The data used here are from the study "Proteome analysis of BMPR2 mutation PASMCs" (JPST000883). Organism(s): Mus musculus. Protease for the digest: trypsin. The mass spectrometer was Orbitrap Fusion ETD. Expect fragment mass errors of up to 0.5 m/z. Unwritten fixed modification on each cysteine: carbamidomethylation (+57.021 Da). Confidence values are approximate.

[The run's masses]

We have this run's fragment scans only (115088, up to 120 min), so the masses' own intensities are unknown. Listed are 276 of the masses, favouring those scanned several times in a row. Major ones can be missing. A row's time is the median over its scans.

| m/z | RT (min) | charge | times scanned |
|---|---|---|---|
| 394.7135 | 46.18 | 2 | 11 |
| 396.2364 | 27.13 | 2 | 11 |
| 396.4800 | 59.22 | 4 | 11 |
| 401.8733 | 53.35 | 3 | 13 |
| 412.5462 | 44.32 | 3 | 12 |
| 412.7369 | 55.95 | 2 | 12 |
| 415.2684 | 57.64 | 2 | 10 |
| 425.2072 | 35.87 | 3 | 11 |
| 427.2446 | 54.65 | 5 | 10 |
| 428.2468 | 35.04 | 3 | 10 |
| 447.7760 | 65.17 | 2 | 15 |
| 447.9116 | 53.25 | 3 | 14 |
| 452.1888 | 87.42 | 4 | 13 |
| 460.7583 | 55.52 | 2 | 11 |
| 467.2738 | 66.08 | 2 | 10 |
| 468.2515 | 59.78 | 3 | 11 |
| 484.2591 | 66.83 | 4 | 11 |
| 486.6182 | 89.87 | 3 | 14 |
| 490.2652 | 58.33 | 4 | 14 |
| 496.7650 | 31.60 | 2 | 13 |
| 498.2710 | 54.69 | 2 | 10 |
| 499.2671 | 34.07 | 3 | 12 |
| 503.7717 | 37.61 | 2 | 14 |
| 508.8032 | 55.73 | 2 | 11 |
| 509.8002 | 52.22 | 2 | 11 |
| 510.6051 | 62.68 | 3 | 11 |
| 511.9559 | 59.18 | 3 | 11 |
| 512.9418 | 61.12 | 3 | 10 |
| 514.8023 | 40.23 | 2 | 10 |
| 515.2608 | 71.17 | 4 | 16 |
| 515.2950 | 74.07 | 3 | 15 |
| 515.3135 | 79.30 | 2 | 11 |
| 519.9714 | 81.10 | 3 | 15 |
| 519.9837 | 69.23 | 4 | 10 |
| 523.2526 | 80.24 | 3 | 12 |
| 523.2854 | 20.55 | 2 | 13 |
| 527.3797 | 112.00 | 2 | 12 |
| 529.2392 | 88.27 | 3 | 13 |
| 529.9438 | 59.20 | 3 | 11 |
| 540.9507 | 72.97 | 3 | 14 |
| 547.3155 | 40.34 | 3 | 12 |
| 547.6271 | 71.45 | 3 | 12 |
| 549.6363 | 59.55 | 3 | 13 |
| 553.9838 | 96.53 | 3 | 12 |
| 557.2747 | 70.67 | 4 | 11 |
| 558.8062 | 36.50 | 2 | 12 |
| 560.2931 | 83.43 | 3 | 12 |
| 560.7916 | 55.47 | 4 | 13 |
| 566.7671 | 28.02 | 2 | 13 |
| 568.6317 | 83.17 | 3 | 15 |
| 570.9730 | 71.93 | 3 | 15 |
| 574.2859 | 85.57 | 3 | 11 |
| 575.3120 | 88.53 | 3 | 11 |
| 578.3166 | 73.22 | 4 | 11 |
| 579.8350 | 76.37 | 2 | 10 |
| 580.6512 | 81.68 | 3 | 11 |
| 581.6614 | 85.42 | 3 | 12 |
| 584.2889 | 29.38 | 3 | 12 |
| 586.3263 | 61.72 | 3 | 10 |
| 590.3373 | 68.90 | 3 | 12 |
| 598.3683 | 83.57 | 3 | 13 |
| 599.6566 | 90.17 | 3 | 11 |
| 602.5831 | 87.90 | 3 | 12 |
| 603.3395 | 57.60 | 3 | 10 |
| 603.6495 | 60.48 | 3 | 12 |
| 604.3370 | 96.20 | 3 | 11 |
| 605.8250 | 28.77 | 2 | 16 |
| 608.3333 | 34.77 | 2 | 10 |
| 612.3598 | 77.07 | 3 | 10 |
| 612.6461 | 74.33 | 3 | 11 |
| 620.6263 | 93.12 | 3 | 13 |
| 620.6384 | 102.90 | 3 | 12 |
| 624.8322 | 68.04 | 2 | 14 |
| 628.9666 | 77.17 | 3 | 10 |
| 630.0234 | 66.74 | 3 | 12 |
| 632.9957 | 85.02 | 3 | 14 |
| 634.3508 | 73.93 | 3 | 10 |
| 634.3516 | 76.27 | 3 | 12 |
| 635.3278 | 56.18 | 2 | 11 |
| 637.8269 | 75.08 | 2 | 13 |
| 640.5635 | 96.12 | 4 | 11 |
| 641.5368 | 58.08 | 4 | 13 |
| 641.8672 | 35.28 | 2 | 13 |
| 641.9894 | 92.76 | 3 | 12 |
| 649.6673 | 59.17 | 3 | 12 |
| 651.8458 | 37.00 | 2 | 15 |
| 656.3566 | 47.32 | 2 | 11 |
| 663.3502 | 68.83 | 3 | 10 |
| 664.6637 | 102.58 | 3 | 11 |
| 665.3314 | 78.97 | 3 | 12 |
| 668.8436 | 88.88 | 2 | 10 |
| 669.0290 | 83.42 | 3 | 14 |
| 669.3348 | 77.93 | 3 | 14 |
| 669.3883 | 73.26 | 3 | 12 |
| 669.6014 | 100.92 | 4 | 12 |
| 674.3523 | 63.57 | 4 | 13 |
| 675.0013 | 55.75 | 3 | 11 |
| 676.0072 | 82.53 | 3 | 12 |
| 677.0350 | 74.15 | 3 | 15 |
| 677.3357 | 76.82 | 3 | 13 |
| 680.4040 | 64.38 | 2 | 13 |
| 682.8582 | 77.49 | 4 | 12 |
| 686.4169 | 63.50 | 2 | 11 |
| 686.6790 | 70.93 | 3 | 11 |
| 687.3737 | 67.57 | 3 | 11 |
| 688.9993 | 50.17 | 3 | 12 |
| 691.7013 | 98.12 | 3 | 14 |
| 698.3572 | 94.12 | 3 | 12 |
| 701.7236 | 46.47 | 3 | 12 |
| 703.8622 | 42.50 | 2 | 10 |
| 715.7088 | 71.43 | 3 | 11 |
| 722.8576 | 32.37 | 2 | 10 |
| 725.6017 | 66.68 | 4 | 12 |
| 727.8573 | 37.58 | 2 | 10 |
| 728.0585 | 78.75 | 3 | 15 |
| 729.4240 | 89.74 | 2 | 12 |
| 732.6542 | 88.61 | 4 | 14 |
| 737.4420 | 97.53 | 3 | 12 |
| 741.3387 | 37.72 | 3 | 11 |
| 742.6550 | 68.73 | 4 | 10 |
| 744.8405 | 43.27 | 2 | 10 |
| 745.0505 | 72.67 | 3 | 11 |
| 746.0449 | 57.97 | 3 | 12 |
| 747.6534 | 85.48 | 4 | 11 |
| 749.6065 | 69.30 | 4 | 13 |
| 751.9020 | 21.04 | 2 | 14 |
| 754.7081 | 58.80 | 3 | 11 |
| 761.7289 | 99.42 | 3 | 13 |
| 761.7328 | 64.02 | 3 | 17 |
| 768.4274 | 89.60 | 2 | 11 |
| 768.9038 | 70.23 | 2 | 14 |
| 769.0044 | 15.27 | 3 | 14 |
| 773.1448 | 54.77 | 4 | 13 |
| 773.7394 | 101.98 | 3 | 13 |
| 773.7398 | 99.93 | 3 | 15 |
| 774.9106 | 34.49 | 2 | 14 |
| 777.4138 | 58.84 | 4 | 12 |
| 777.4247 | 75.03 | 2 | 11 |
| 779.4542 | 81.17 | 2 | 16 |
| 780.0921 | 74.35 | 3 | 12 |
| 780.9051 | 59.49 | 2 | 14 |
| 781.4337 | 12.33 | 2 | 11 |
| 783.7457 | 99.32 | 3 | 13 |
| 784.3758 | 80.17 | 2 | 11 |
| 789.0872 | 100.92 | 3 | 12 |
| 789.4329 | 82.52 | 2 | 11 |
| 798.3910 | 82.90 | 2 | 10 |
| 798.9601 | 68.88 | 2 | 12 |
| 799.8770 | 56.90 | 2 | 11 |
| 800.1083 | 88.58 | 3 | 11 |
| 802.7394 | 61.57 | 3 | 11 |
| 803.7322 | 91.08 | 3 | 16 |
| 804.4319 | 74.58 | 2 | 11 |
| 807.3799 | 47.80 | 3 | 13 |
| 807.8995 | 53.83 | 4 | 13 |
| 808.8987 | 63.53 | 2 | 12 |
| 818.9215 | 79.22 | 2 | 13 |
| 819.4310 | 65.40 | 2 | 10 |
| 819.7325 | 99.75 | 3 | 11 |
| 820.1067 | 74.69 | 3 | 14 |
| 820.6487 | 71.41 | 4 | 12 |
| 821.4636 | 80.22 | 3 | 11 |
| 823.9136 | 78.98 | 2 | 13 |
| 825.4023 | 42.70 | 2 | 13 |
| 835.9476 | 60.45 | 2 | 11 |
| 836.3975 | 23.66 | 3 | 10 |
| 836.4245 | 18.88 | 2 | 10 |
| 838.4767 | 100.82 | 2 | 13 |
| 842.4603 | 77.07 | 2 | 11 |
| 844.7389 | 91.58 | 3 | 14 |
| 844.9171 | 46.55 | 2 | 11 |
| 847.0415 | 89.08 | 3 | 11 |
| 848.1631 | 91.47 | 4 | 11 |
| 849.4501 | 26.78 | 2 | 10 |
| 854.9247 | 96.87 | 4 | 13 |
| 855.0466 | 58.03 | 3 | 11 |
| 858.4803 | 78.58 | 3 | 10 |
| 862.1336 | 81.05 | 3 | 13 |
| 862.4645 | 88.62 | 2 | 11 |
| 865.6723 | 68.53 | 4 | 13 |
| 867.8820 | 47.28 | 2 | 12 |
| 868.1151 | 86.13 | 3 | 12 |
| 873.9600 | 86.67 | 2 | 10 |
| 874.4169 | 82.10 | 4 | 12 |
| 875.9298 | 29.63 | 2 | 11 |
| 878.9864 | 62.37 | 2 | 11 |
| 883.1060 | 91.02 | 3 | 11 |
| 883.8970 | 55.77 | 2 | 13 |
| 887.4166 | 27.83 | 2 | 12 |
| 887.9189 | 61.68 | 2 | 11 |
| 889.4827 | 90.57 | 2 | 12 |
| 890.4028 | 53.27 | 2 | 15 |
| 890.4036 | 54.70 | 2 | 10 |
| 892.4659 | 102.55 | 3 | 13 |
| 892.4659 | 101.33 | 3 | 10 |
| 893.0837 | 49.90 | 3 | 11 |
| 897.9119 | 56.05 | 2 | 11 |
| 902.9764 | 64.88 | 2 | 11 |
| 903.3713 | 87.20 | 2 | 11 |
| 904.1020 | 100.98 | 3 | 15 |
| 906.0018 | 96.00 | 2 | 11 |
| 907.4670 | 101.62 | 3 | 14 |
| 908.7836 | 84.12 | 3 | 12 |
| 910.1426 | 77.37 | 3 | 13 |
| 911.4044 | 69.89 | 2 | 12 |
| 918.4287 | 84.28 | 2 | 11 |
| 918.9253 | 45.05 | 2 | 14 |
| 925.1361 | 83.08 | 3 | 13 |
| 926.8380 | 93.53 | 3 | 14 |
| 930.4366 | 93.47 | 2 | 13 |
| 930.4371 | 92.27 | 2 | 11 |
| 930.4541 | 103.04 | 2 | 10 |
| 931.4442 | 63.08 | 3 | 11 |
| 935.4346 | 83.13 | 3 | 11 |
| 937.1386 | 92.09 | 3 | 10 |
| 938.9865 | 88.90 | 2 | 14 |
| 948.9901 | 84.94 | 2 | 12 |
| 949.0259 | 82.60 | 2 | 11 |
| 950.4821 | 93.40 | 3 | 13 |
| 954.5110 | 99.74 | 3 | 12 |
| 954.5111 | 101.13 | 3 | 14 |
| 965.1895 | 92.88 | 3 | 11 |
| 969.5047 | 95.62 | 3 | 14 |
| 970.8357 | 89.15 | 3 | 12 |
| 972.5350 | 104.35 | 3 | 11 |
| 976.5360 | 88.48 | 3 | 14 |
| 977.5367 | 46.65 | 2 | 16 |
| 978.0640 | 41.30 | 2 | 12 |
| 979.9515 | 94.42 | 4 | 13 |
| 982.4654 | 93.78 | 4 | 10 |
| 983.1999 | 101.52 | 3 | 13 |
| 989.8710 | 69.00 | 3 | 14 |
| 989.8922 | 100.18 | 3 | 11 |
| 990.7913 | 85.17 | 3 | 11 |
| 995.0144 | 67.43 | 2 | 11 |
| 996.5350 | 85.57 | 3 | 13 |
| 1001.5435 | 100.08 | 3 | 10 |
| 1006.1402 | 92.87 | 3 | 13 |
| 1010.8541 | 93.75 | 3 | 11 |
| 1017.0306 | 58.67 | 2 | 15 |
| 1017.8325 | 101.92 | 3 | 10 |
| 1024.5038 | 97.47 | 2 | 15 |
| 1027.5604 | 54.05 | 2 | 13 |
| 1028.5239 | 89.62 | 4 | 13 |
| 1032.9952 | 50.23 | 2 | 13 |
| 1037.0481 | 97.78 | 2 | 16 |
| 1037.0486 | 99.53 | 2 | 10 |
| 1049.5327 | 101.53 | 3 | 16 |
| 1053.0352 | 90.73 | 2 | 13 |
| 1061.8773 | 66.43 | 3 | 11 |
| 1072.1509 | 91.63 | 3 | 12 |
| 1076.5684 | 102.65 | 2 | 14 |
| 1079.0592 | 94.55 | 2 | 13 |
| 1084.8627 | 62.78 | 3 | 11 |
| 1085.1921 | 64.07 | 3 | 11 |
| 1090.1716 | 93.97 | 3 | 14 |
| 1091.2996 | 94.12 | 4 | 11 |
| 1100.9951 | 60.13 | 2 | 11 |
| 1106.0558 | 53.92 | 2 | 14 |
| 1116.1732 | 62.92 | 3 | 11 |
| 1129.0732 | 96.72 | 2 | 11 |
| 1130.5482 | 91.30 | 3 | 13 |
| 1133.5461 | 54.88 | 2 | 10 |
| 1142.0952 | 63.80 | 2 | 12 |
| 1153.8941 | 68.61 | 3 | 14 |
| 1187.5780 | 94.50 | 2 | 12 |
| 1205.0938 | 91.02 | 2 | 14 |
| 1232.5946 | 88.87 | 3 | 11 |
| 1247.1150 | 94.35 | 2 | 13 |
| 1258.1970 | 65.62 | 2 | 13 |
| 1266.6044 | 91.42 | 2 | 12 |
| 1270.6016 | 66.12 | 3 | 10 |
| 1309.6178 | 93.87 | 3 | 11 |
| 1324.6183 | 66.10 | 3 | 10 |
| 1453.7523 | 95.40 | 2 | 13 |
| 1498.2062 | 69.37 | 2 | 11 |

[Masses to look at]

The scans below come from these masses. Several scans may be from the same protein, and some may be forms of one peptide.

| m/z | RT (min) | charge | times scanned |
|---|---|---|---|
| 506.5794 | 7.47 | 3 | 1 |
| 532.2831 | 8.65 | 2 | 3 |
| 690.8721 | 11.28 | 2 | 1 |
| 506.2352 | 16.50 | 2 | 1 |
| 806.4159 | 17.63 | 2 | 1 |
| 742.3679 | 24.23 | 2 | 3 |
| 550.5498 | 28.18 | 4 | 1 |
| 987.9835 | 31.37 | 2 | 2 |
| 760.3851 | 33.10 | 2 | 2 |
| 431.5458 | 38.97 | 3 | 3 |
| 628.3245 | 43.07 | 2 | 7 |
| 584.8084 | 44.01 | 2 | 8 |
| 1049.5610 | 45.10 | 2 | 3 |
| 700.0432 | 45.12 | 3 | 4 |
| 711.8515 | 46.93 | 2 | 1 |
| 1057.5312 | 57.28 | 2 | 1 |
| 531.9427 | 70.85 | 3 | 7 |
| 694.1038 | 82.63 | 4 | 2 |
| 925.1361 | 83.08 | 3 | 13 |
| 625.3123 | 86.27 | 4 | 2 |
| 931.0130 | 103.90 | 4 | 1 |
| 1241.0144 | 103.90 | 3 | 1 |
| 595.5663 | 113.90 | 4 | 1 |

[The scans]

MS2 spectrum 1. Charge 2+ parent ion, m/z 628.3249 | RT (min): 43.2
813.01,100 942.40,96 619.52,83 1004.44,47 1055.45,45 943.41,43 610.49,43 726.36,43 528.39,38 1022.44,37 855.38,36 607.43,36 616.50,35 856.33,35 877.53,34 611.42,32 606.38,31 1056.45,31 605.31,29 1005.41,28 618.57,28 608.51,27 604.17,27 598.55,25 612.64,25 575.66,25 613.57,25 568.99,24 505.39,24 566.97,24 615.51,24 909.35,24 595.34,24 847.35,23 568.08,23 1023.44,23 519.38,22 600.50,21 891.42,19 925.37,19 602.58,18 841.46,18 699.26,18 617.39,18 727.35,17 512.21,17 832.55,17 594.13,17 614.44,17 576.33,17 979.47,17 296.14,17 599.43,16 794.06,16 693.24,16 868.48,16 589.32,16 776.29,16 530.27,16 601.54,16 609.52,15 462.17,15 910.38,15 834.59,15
Top candidate: LSISETYDLKS
Chance of being right: 0.99
Peak assignments:
462.17 y4
726.36 y6
855.38 y7
942.40 y8
1055.45 y9
528.39 y9^2+
530.27 b5
909.35 b8
1022.44 b9
925.37 y8-17
296.14 b3-18
512.21 b5-18
776.29 b7-18
891.42 b8-18
1004.44 b9-18
619.52 p-18^2+
727.35 y6 M+1
910.38 b8 M+1
943.41 y8 M+1
1005.41 b9-18 M+1
1023.44 b9 M+1
1056.45 y9 M+1

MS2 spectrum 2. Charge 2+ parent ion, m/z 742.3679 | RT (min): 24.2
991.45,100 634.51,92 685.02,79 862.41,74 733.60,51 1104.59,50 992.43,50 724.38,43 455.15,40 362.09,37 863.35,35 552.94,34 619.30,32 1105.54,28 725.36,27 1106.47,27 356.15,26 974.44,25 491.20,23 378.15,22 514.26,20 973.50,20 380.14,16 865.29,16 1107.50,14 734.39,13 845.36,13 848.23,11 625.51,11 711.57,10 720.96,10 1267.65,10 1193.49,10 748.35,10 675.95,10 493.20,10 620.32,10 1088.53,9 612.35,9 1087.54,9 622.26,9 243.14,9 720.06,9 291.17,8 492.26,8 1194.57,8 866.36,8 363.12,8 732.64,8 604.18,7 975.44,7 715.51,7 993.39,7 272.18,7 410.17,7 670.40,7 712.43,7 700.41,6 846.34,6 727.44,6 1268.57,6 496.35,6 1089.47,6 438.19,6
Top candidate: DTYLENEKLSSGK
Chance of being right: 0.99
Peak assignments:
291.17 y3
378.15 y4
491.20 y5
619.30 y6
748.35 y7
862.41 y8
991.45 y9
496.35 y9^2+
1104.59 y10
552.94 y10^2+
1267.65 y11
634.51 y11^2+
685.02 y12^2+
380.14 b3
493.20 b4
622.26 b5
865.29 b7
993.39 b8
1193.49 b10
845.36 y8-17
973.50 y9-18
974.44 y9-17
1087.54 y10-17
625.51 y11-18^2+
675.95 y12-18^2+
362.09 b3-18
604.18 b5-18
848.23 b7-17
1088.53 b9-18
733.60 p-18^2+
492.26 y5 M+1
620.32 y6 M+1
846.34 y8-17 M+1
863.35 y8 M+1
866.36 b7 M+1
992.43 y9 M+1
1105.54 y10 M+1
1194.57 b10 M+1
1268.57 y11 M+1

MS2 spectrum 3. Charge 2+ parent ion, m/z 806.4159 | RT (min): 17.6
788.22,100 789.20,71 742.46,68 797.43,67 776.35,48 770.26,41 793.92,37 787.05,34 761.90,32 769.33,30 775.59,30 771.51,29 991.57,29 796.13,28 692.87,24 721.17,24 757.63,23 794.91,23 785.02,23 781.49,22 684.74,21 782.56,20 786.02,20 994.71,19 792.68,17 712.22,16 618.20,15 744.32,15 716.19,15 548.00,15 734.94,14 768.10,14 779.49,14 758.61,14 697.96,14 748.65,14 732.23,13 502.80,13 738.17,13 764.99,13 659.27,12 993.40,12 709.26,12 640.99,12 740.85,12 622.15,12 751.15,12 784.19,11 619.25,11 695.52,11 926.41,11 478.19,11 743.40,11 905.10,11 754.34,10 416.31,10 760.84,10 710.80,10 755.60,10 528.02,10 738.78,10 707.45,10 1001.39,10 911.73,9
Top candidate: KDTYLENEKLSSGK
Chance of being right: 0.90
Peak assignments:
991.57 y9
742.46 y13^2+
993.40 b8
797.43 p-18^2+

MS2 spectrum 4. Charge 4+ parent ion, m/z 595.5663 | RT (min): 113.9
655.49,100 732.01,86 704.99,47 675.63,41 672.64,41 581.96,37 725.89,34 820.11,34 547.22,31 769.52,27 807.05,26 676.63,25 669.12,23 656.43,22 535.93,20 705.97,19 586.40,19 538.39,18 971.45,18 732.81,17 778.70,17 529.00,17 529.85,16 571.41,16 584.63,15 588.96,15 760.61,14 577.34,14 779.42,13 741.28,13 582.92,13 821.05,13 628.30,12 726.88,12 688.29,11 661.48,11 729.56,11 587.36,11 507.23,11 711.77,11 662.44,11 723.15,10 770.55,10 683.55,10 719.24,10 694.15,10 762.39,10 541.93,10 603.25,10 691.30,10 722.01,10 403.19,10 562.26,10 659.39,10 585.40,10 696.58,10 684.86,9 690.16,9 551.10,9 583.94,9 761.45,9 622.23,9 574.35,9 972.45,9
Top candidate: SVLGDVGITEVFSDRADLSGITK
Chance of being right: 0.99
Peak assignments:
581.96 y11^2+
655.49 y12^2+
704.99 y13^2+
769.52 y14^2+
820.11 y15^2+
547.22 y15^3+
732.01 y21^3+
571.41 b6
628.30 b7
741.28 b8
971.45 b10
535.93 b11^2+
972.45 b10 M+1

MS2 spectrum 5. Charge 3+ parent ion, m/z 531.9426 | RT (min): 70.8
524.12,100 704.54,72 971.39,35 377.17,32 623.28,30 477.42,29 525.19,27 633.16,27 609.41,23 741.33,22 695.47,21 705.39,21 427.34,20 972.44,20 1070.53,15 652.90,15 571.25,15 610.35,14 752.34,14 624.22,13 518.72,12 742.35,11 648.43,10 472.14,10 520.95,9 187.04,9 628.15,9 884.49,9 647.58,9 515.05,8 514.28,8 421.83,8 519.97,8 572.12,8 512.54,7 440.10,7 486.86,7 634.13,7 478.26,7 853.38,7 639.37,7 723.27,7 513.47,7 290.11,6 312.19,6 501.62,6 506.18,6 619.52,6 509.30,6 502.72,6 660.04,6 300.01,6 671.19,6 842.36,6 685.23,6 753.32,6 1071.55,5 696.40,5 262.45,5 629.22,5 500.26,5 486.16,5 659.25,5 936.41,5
Relative to scan 4, the neutral mass is about 785.43 Da lighter. Shared peaks include scan 4's b6, b7, b8 and b10. Moved by the same mass, divided by the ion's charge: that scan's y13^2+ to 312.19 (y5^2+ here), y15^2+ to 427.34 (y7^2+ here).
Top candidate: SVLGDVGITEVFSDR
Chance of being right: 0.99
Peak assignments:
290.11 y2
377.17 y3
524.12 y4
623.28 y5
312.19 y5^2+
752.34 y6
853.38 y7
427.34 y7^2+
647.58 y12^2+
704.54 y13^2+
187.04 b2
300.01 b3
472.14 b5
571.25 b6
628.15 b7
741.33 b8
842.36 b9
421.83 b9^2+
971.39 b10
486.16 b10^2+
1070.53 b11
609.41 b12^2+
652.90 b13^2+
506.18 y4-18
695.47 y13-18^2+
477.42 b10-18^2+
525.19 y4 M+1
624.22 y5 M+1
742.35 b8 M+1
753.32 y6 M+1
972.44 b10 M+1
1071.55 b11 M+1

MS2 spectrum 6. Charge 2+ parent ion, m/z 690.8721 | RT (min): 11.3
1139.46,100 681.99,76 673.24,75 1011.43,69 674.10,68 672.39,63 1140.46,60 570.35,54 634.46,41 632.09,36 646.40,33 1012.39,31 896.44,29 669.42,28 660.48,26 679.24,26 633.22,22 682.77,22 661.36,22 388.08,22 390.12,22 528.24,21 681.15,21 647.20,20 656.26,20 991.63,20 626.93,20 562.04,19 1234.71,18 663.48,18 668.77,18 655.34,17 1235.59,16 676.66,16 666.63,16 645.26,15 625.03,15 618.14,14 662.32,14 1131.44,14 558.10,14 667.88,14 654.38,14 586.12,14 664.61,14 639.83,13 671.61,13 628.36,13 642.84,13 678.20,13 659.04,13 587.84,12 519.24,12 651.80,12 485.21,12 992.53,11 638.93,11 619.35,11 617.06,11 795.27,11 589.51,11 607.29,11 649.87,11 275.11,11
Top candidate: LKKDTYLENEK
Chance of being right: 0.99
Peak assignments:
390.12 y3
519.24 y4
632.09 y5
795.27 y6
896.44 y7
1011.43 y8
1139.46 y9
570.35 y9^2+
634.46 y10^2+
485.21 b4
1234.71 b10
681.99 p-18^2+
1012.39 y8 M+1
1140.46 y9 M+1
1235.59 b10 M+1

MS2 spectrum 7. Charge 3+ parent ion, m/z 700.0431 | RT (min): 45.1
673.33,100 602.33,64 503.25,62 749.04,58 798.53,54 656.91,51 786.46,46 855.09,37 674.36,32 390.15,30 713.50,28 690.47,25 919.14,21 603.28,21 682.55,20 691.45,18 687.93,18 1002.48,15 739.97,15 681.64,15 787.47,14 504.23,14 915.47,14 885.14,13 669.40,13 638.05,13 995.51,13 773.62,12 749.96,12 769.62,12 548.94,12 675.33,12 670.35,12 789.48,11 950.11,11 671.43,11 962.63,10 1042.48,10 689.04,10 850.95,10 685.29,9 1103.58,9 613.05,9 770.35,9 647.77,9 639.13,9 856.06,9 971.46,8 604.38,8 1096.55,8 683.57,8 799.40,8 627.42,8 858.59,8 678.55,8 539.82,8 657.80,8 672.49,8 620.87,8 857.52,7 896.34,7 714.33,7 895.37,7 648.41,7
Top candidate: SLETEHKAVTSEIAVLQSR
Chance of being right: 0.99
Peak assignments:
390.15 y3
503.25 y4
602.33 y5
673.33 y6
786.46 y7
915.47 y8
1002.48 y9
1103.58 y10
770.35 y14^2+
885.14 y16^2+
896.34 b8
995.51 b9
1096.55 b10
548.94 b10^2+
656.91 b12^2+
713.50 b13^2+
749.04 b14^2+
798.53 b15^2+
855.09 b16^2+
919.14 b17^2+
962.63 b18^2+
539.82 b10-18^2+
739.97 b14-18^2+
789.48 b15-18^2+
504.23 y4 M+1
603.28 y5 M+1
674.36 y6 M+1
787.47 y7 M+1

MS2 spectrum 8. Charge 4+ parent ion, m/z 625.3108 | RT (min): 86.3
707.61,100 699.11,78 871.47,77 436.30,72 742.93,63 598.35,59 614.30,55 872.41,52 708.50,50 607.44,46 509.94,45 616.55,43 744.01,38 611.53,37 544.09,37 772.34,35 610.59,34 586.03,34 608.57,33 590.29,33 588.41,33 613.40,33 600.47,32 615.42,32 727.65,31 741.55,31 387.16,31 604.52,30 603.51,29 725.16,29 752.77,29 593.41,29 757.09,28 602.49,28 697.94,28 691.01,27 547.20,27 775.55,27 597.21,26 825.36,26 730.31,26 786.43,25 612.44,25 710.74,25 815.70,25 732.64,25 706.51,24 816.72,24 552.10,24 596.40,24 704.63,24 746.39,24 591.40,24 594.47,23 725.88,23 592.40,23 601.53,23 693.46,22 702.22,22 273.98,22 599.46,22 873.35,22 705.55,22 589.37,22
Top candidate: AMALPSSGEGLAFFTFPNIDSPTK
Chance of being right: 0.90
Peak assignments:
547.20 y5
871.47 y8
707.61 y12^2+
742.93 y13^2+
273.98 b3
387.16 b4
872.41 y8 M+1

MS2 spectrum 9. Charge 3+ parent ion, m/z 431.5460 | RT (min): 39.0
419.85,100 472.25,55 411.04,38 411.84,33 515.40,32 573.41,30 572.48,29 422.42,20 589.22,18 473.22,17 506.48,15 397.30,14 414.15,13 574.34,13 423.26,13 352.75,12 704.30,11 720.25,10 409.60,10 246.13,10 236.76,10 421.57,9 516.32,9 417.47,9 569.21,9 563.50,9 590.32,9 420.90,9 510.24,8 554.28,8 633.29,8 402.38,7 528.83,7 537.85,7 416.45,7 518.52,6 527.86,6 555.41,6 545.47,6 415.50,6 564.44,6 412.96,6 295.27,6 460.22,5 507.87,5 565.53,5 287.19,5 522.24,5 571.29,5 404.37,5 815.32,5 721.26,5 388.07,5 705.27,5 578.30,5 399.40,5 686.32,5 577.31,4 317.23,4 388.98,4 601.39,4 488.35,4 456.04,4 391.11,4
Top candidate: MNTLEMTPEVK
Chance of being right: 0.99
Peak assignments:
246.13 y2
472.25 y4
236.76 y4^2+
573.41 y5
287.19 y5^2+
704.30 y6
352.75 y6^2+
417.47 y7^2+
460.22 b4
589.22 b5
720.25 b6
411.04 b7^2+
515.40 b9-18^2+ or y9-18^2+
473.22 y4 M+1
574.34 y5 M+1
590.32 b5 M+1
705.27 y6 M+1
721.26 b6 M+1

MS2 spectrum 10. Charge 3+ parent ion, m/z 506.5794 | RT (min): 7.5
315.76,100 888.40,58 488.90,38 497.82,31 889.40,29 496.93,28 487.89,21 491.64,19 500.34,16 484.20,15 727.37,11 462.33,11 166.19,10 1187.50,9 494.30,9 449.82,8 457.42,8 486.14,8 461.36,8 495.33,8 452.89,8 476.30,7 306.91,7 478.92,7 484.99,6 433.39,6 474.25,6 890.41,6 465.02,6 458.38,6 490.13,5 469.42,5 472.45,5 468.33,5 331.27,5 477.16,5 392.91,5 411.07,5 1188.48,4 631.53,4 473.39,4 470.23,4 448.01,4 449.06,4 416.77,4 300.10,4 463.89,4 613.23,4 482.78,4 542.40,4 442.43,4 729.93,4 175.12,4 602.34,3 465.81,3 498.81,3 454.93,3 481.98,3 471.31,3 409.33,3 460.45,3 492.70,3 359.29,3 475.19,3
Top candidate: RGTQVCADPSDRR
Chance of being right: 0.90
Peak assignments:
175.12 y1
331.27 y2
166.19 y2^2+
315.76 y5^2+
488.90 y8^2+
602.34 y10^2+
542.40 b5
888.40 b8
1187.50 b11
727.37 y6-18
484.20 b9-18^2+
889.40 b8 M+1
1188.48 b11 M+1

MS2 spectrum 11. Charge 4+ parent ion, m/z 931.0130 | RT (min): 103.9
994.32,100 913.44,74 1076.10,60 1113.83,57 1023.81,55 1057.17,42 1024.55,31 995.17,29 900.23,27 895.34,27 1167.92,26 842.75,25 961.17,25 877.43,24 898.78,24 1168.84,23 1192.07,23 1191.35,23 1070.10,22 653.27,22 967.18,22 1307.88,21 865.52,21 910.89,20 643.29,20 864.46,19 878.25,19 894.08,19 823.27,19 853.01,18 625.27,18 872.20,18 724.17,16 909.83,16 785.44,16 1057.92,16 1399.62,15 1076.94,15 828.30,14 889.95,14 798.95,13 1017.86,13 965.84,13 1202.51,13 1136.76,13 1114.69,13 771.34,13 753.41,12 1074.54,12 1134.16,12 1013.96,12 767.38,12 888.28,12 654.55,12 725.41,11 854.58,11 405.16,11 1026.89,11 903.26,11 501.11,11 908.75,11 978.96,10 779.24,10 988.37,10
Top candidate: GKPQISTSSSQTPLLQWVLTLSFLLATVAVGIYAM
Chance of being right: 0.90
Peak assignments:
653.27 y6
724.17 y7
823.27 y8
1202.51 b12
1026.89 b19^2+
1399.62 b26^2+
961.17 b18-18^2+

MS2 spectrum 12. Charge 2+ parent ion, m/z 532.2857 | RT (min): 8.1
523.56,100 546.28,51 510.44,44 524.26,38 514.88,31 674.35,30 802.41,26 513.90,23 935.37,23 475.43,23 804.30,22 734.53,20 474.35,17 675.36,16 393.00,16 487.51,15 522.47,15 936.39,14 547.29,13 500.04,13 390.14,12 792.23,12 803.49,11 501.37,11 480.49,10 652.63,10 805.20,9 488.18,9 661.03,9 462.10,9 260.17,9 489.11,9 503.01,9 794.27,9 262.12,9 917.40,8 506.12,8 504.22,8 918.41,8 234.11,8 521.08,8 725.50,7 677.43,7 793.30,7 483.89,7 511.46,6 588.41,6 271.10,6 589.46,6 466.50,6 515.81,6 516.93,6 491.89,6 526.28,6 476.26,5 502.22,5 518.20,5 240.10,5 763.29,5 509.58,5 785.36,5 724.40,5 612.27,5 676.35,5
Top candidate: NFQKGQVSR
Chance of being right: 0.99
Peak assignments:
546.28 y5
674.35 y6
475.43 y8^2+
390.14 b3
518.20 b4
234.11 a2
262.12 y2 or b2
802.41 y7 or b7
523.56 p-18^2+
524.26 p-17^2+
547.29 y5 M+1
675.36 y6 M+1

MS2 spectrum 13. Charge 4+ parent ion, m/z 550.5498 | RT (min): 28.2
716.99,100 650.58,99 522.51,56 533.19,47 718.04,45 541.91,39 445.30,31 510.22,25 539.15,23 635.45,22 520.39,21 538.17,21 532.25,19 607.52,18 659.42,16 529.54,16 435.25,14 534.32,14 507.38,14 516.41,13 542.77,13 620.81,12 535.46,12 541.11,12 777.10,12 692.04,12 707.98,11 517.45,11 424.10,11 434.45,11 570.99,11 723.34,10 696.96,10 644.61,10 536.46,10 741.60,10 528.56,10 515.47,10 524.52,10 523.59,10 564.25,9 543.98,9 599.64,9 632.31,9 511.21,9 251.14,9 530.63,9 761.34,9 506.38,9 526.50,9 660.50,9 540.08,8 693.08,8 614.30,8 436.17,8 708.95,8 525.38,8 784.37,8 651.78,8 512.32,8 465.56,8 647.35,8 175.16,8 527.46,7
Top candidate: LHEVGRTHPELLVAHAYTR
Chance of being right: 0.99
Peak assignments:
175.16 y1
510.22 y4
647.35 y5
522.51 y9^2+
650.58 y17^3+
251.14 b2
692.04 b12^2+
741.60 b13^2+
777.10 b14^2+
424.10 y11^3+ or b11^3+
635.45 b11^2+ or y11^2+
511.21 y4 M+1

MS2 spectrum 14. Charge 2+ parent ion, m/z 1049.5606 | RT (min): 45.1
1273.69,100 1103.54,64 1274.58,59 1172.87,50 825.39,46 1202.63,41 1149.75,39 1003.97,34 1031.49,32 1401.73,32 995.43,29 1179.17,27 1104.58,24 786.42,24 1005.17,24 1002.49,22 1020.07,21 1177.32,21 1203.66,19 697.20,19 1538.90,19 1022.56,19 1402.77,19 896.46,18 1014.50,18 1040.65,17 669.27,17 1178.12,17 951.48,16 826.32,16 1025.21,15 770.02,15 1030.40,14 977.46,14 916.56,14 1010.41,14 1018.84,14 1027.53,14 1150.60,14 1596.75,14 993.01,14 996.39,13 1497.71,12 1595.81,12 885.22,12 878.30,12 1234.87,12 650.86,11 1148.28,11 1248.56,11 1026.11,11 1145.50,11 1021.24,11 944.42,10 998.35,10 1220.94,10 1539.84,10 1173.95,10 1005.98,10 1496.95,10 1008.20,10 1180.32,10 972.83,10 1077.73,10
The same neutral mass as scan 7, in a different charge state and at about the same time. Shared peaks include scan 7's b8, b9, y7, y9, y10 and y14^2+.
Top candidate: SLETEHKAVTSEIAVLQSR
Chance of being right: 0.99
Peak assignments:
786.42 y7
1002.49 y9
1103.54 y10
1202.63 y11
1273.69 y12
1401.73 y13
1538.90 y14
770.02 y14^2+
697.20 b6
825.39 b7
896.46 b8
995.43 b9
1595.81 b15
878.30 b8-18
977.46 b9-18
669.27 a6
1040.65 p-18^2+
826.32 b7 M+1
996.39 b9 M+1
1104.58 y10 M+1
1203.66 y11 M+1
1274.58 y12 M+1
1402.77 y13 M+1
1539.84 y14 M+1
1596.75 b15 M+1

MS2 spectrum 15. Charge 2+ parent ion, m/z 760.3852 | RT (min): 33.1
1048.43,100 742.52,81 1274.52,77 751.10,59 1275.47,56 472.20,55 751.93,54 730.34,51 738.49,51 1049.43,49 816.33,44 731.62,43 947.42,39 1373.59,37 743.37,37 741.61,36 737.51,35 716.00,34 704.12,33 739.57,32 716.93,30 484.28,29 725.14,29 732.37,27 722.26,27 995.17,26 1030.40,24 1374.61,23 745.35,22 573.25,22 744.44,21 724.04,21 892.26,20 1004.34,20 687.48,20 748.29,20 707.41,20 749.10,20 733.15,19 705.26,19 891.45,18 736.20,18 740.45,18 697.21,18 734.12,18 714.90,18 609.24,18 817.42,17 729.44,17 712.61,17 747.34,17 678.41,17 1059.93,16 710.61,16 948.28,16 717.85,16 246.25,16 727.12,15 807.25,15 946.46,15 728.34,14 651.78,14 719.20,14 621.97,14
Relative to scan 9, the neutral mass is about 227.14 Da heavier. Shared peaks include that scan's y2, y4, y5 and y6. Moved by the same mass: scan 9's b5 to 816.33 (b7 here), b6 to 947.42 (b8 here).
Top candidate: ARMNTLEMTPEVK
Chance of being right: 0.99
Peak assignments:
246.25 y2
472.20 y4
573.25 y5
704.12 y6
946.46 y8
816.33 b7
947.42 b8
1048.43 b9
1274.52 b11
1373.59 b12
1030.40 b9-18
751.10 p-18^2+
705.26 y6 M+1
817.42 b7 M+1
948.28 b8 M+1
1049.43 b9 M+1
1275.47 b11 M+1
1374.61 b12 M+1

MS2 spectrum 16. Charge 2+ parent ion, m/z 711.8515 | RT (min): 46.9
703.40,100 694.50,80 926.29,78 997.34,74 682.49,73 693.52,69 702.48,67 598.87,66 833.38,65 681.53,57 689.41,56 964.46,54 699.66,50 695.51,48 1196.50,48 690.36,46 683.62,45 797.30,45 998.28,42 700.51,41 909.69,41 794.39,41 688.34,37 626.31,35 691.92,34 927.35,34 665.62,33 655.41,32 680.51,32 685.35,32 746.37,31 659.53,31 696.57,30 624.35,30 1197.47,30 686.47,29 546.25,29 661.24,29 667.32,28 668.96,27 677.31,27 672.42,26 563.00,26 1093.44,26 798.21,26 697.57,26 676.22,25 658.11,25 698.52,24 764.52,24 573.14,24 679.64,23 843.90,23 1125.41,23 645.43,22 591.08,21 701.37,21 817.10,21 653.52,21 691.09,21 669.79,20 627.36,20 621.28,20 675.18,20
Top candidate: LLAQAEDFEQMK
Chance of being right: 0.99
Peak assignments:
797.30 y6
926.29 y7
997.34 y8
1125.41 y9
1196.50 y10
598.87 y10^2+
655.41 y11^2+
626.31 b6
798.21 y6 M+1
927.35 y7 M+1
998.28 y8 M+1
1197.47 y10 M+1

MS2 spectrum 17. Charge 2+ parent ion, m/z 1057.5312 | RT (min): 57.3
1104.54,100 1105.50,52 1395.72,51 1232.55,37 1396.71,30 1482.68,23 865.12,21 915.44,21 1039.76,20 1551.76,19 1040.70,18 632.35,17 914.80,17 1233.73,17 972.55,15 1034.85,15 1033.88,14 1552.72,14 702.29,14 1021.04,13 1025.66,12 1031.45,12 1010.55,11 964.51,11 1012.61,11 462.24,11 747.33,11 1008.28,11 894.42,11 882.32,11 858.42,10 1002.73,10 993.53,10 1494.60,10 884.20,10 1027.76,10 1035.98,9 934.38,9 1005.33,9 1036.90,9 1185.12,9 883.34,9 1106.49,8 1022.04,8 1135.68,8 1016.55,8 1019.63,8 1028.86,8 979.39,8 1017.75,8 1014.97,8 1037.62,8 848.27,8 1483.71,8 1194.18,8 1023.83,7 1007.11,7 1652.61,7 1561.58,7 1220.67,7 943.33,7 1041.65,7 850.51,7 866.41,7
Top candidate: VADNYGVYKPLFDAVGGSGGK
Chance of being right: 0.99
Peak assignments:
462.24 y6
632.35 y8
747.33 y9
894.42 y10
1104.54 y12
1232.55 y13
1395.72 y14
1551.76 y16
858.42 y17^2+
915.44 y18^2+
972.55 y19^2+
882.32 b8
1010.55 b9
1220.67 b11
1482.68 b13
702.29 b7-17
993.53 b9-17
1105.50 y12 M+1
1233.73 y13 M+1
1396.71 y14 M+1
1483.71 b13 M+1
1552.72 y16 M+1

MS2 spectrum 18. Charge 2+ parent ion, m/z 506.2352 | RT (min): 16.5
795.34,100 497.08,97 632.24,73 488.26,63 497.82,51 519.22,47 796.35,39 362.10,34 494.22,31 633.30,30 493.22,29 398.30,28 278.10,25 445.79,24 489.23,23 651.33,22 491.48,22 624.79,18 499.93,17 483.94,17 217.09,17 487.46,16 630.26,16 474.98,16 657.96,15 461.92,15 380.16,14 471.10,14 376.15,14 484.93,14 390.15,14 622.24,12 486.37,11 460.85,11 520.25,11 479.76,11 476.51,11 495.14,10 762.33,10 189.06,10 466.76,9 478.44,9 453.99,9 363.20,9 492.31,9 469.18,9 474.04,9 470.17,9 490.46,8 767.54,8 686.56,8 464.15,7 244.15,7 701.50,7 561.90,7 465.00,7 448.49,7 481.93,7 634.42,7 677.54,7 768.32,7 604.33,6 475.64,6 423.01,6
Compared with scan 6, the neutral mass is about 369.27 Da lighter. Recurring here: scan 6's y3, y4, y5 and y6.
Top candidate: DTYLENEK
Chance of being right: 0.99
Peak assignments:
390.15 y3
519.22 y4
632.24 y5
795.34 y6
398.30 y6^2+
217.09 b2
380.16 b3
493.22 b4
622.24 b5
362.10 b3-18
604.33 b5-18
189.06 a2
497.08 p-18^2+
363.20 b3-18 M+1
520.25 y4 M+1
633.30 y5 M+1
796.35 y6 M+1

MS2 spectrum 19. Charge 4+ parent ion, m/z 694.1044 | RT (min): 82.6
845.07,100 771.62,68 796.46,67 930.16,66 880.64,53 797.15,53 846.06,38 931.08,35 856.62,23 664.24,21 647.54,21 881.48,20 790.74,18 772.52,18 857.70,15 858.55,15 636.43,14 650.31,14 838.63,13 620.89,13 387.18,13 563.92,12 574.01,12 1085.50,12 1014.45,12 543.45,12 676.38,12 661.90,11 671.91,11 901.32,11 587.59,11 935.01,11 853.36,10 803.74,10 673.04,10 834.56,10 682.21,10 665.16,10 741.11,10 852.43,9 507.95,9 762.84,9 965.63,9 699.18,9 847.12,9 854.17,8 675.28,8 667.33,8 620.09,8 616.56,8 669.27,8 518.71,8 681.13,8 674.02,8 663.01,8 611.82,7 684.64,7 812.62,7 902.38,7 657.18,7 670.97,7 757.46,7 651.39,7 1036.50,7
Relative to scan 8, the neutral mass is about 275.17 Da heavier. Recurring here: scan 8's b4. Shifted by that mass, divided by the ion's charge: that scan's y12^2+ to 845.07 (y14^2+ here), y13^2+ to 880.64 (y15^2+ here).
Top candidate: AMALPSSGEGLAFFTFPNIDSPTKFK
Chance of being right: 0.90
Peak assignments:
574.01 y10^2+
647.54 y11^2+
771.62 y13^2+
845.07 y14^2+
880.64 y15^2+
965.63 y17^2+
796.46 y22^3+
387.18 b4
901.32 b10
1014.45 b11
1085.50 b12
741.11 b15^2+
902.38 b10 M+1

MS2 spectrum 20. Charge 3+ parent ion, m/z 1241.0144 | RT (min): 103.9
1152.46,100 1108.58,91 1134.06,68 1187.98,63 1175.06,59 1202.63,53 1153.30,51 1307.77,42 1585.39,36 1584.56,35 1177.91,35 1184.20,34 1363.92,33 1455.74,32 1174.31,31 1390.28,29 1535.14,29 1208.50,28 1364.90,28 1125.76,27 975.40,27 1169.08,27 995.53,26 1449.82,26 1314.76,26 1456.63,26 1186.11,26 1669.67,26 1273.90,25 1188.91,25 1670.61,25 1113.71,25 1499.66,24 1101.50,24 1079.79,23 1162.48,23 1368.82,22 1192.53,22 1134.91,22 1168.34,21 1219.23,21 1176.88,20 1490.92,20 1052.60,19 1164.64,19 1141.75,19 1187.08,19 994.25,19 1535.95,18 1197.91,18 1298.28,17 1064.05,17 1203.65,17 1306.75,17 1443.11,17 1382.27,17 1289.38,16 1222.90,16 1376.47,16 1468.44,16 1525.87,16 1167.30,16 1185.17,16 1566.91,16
Top candidate: GKPQISTSSSQTPLLQWVLTLSFLLATVAVGIYAM
Chance of being right: 0.90
Peak assignments:
995.53 y10
1108.58 y11
1368.82 y13
1455.74 y14
1101.50 b11
1202.63 b12
1525.87 b15
1134.06 b21^2+
1363.92 b25^2+
1449.82 b27^2+
1499.66 b28^2+
1535.14 b29^2+
1584.56 b30^2+
1669.67 b32^2+ or y16
1203.65 b12 M+1
1456.63 y14 M+1

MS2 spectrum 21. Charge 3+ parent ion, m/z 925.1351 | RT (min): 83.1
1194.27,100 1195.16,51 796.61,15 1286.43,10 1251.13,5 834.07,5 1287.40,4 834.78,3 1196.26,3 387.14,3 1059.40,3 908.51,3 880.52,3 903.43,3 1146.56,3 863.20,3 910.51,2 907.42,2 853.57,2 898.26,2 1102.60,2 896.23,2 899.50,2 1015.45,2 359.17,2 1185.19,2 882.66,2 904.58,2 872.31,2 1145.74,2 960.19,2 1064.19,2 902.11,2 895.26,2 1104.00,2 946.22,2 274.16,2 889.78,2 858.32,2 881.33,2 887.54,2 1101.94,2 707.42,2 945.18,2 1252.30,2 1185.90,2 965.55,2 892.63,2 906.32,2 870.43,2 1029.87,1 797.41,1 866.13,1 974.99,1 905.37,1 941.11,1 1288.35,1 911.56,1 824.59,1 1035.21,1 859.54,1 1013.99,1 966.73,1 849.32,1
Same neutral mass as scan 19, in a different charge state. Recurring here: that scan's b4, y15^2+ and y22^3+.
Top candidate: AMALPSSGEGLAFFTFPNIDSPTKFK
Chance of being right: 0.90
Peak assignments:
1146.56 y10
880.52 y15^2+
1145.74 y21^2+
1194.27 y22^2+
796.61 y22^3+
1286.43 y24^2+
387.14 b4
863.20 b17^2+
1185.19 y22-18^2+
359.17 a4

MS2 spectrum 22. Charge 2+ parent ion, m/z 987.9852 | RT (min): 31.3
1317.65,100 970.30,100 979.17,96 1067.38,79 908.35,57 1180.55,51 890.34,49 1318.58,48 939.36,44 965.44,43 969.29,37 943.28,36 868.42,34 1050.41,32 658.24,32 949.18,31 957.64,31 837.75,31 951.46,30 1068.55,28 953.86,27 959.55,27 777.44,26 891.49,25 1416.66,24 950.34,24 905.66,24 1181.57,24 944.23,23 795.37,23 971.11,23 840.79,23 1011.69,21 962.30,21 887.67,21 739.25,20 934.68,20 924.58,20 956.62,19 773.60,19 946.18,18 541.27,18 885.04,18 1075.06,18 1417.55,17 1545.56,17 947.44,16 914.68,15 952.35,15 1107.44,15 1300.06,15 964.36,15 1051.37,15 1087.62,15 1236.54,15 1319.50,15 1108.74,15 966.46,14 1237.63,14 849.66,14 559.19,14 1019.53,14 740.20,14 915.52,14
Top candidate: EATKEVHIQAENAEFMK
Chance of being right: 0.99
Peak assignments:
739.25 y6
868.42 y7
939.36 y8
1067.38 y9
1180.55 y10
1317.65 y11
1416.66 y12
1545.56 y13
773.60 y13^2+
837.75 y14^2+
559.19 b5
658.24 b6
795.37 b7
908.35 b8
1107.44 b10
1236.54 b11
541.27 b5-18
777.44 b7-18
890.34 b8-18
1019.53 b9-17
979.17 p-18^2+
891.49 b8-18 M+1
1068.55 y9 M+1
1181.57 y10 M+1
1237.63 b11 M+1
1318.58 y11 M+1
1417.55 y12 M+1

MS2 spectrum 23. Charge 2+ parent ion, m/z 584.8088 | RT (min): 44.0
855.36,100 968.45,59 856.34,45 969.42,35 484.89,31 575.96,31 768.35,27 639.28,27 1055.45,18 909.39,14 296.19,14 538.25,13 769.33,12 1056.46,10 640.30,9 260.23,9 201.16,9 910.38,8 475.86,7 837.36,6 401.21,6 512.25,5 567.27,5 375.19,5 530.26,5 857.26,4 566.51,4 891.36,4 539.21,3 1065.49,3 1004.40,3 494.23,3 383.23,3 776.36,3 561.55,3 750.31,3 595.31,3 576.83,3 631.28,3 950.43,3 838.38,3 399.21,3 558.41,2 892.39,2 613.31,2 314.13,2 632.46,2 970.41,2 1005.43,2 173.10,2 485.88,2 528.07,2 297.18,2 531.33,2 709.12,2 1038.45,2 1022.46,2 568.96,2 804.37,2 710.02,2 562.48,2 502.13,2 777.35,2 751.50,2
Compared with scan 1, the neutral mass is about 87.03 Da lighter. Shared peaks include that scan's b5, b8 and b9. Moved by the same mass: that scan's y4 to 375.19 (y3 here), y6 to 639.28 (y5 here), y7 to 768.35 (y6 here), y8 to 855.36 (y7 here), y9 to 968.45 (y8 here).
Top candidate: LSISETYDLK
Chance of being right: 0.99
Peak assignments:
260.23 y2
375.19 y3
538.25 y4
639.28 y5
768.35 y6
855.36 y7
968.45 y8
484.89 y8^2+
1055.45 y9
201.16 b2
314.13 b3
401.21 b4
530.26 b5
631.28 b6
909.39 b8
1022.46 b9
750.31 y6-18
837.36 y7-18
950.43 y8-18
296.19 b3-18
383.23 b4-18
512.25 b5-18
613.31 b6-18
776.36 b7-18
891.36 b8-18
1004.40 b9-18
173.10 a2
575.96 p-18^2+
531.33 b5 M+1
539.21 y4 M+1
640.30 y5 M+1
751.50 y6-18 M+1
769.33 y6 M+1
856.34 y7 M+1
892.39 b8-18 M+1
910.38 b8 M+1
969.42 y8 M+1
1005.43 b9-18 M+1
1056.46 y9 M+1

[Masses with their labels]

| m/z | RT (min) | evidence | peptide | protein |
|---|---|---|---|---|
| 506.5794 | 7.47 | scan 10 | RGTQVCADPSDRR | Ccl6 |
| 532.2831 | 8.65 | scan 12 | NFQKGQVSR | Hmox1 |
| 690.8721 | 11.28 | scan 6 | LKKDTYLENEK | Rpn1 |
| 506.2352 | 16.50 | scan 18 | DTYLENEK | Rpn1 |
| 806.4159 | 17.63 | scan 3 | KDTYLENEKLSSGK | Rpn1 |
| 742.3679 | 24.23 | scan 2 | DTYLENEKLSSGK | Rpn1 |
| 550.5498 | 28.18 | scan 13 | LHEVGRTHPELLVAHAYTR | Hmox1 |
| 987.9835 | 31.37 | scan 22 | EATKEVHIQAENAEFMK | Hmox1 |
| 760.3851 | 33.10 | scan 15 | ARMNTLEMTPEVK | Hmox1 |
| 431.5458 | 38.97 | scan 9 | MNTLEMTPEVK | Hmox1 |
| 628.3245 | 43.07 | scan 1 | LSISETYDLKS | SERPINA1 of Bos taurus, a contaminant |
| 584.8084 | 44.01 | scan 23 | LSISETYDLK | SERPINA1 of Bos taurus, a contaminant |
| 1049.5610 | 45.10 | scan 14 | SLETEHKAVTSEIAVLQSR | Rpn1 |
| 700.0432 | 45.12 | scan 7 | SLETEHKAVTSEIAVLQSR | Rpn1 |
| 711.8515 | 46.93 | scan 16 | LLAQAEDFEQMK | Atp6v0d2 |
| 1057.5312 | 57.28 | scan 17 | VADNYGVYKPLFDAVGGSGGK | Atp6v0d2 |
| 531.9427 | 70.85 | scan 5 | SVLGDVGITEVFSDR | SERPINA1 of Bos taurus, a contaminant |
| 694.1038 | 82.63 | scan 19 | AMALPSSGEGLAFFTFPNIDSPTKFK | Hmox1 |
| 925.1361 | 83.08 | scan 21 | AMALPSSGEGLAFFTFPNIDSPTKFK | Hmox1 |
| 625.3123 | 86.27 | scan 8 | AMALPSSGEGLAFFTFPNIDSPTK | Hmox1 |
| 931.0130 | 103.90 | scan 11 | GKPQISTSSSQTPLLQWVLTLSFLLATVAVGIYAM | Hmox1 |
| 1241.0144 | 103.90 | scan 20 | GKPQISTSSSQTPLLQWVLTLSFLLATVAVGIYAM | Hmox1 |
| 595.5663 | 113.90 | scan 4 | SVLGDVGITEVFSDRADLSGITK | SERPINA1 of Bos taurus, a contaminant |

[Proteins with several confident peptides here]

- Scans 1, 4, 5 and 23: 4 peptides of Alpha-1-antiproteinase (SERPINA1, P34955, Bos taurus), a common contaminant. These scans cover residues 313-345 of its 416 residues.
- Scans 2, 3, 6, 7, 14 and 18: 5 peptides of Dolichyl-diphosphooligosaccharide--protein glycosyltransferase subunit 1 (Rpn1, Q91YQ5). These scans cover residues 519-537 and 578-593 of its 608 residues.
- Scans 8, 9, 11, 12, 13, 15, 19, 20, 21 and 22: 8 peptides of Heme oxygenase 1 (Hmox1, P14901). These scans cover residues 19-44, 118-136, 154-179, 184-196 and 255-289 of its 289 residues.
- Scans 16 and 17: 2 peptides of V-type proton ATPase subunit d 2 (Atp6v0d2, Q80SY3). These scans cover residues 254-265 and 267-287 of its 350 residues.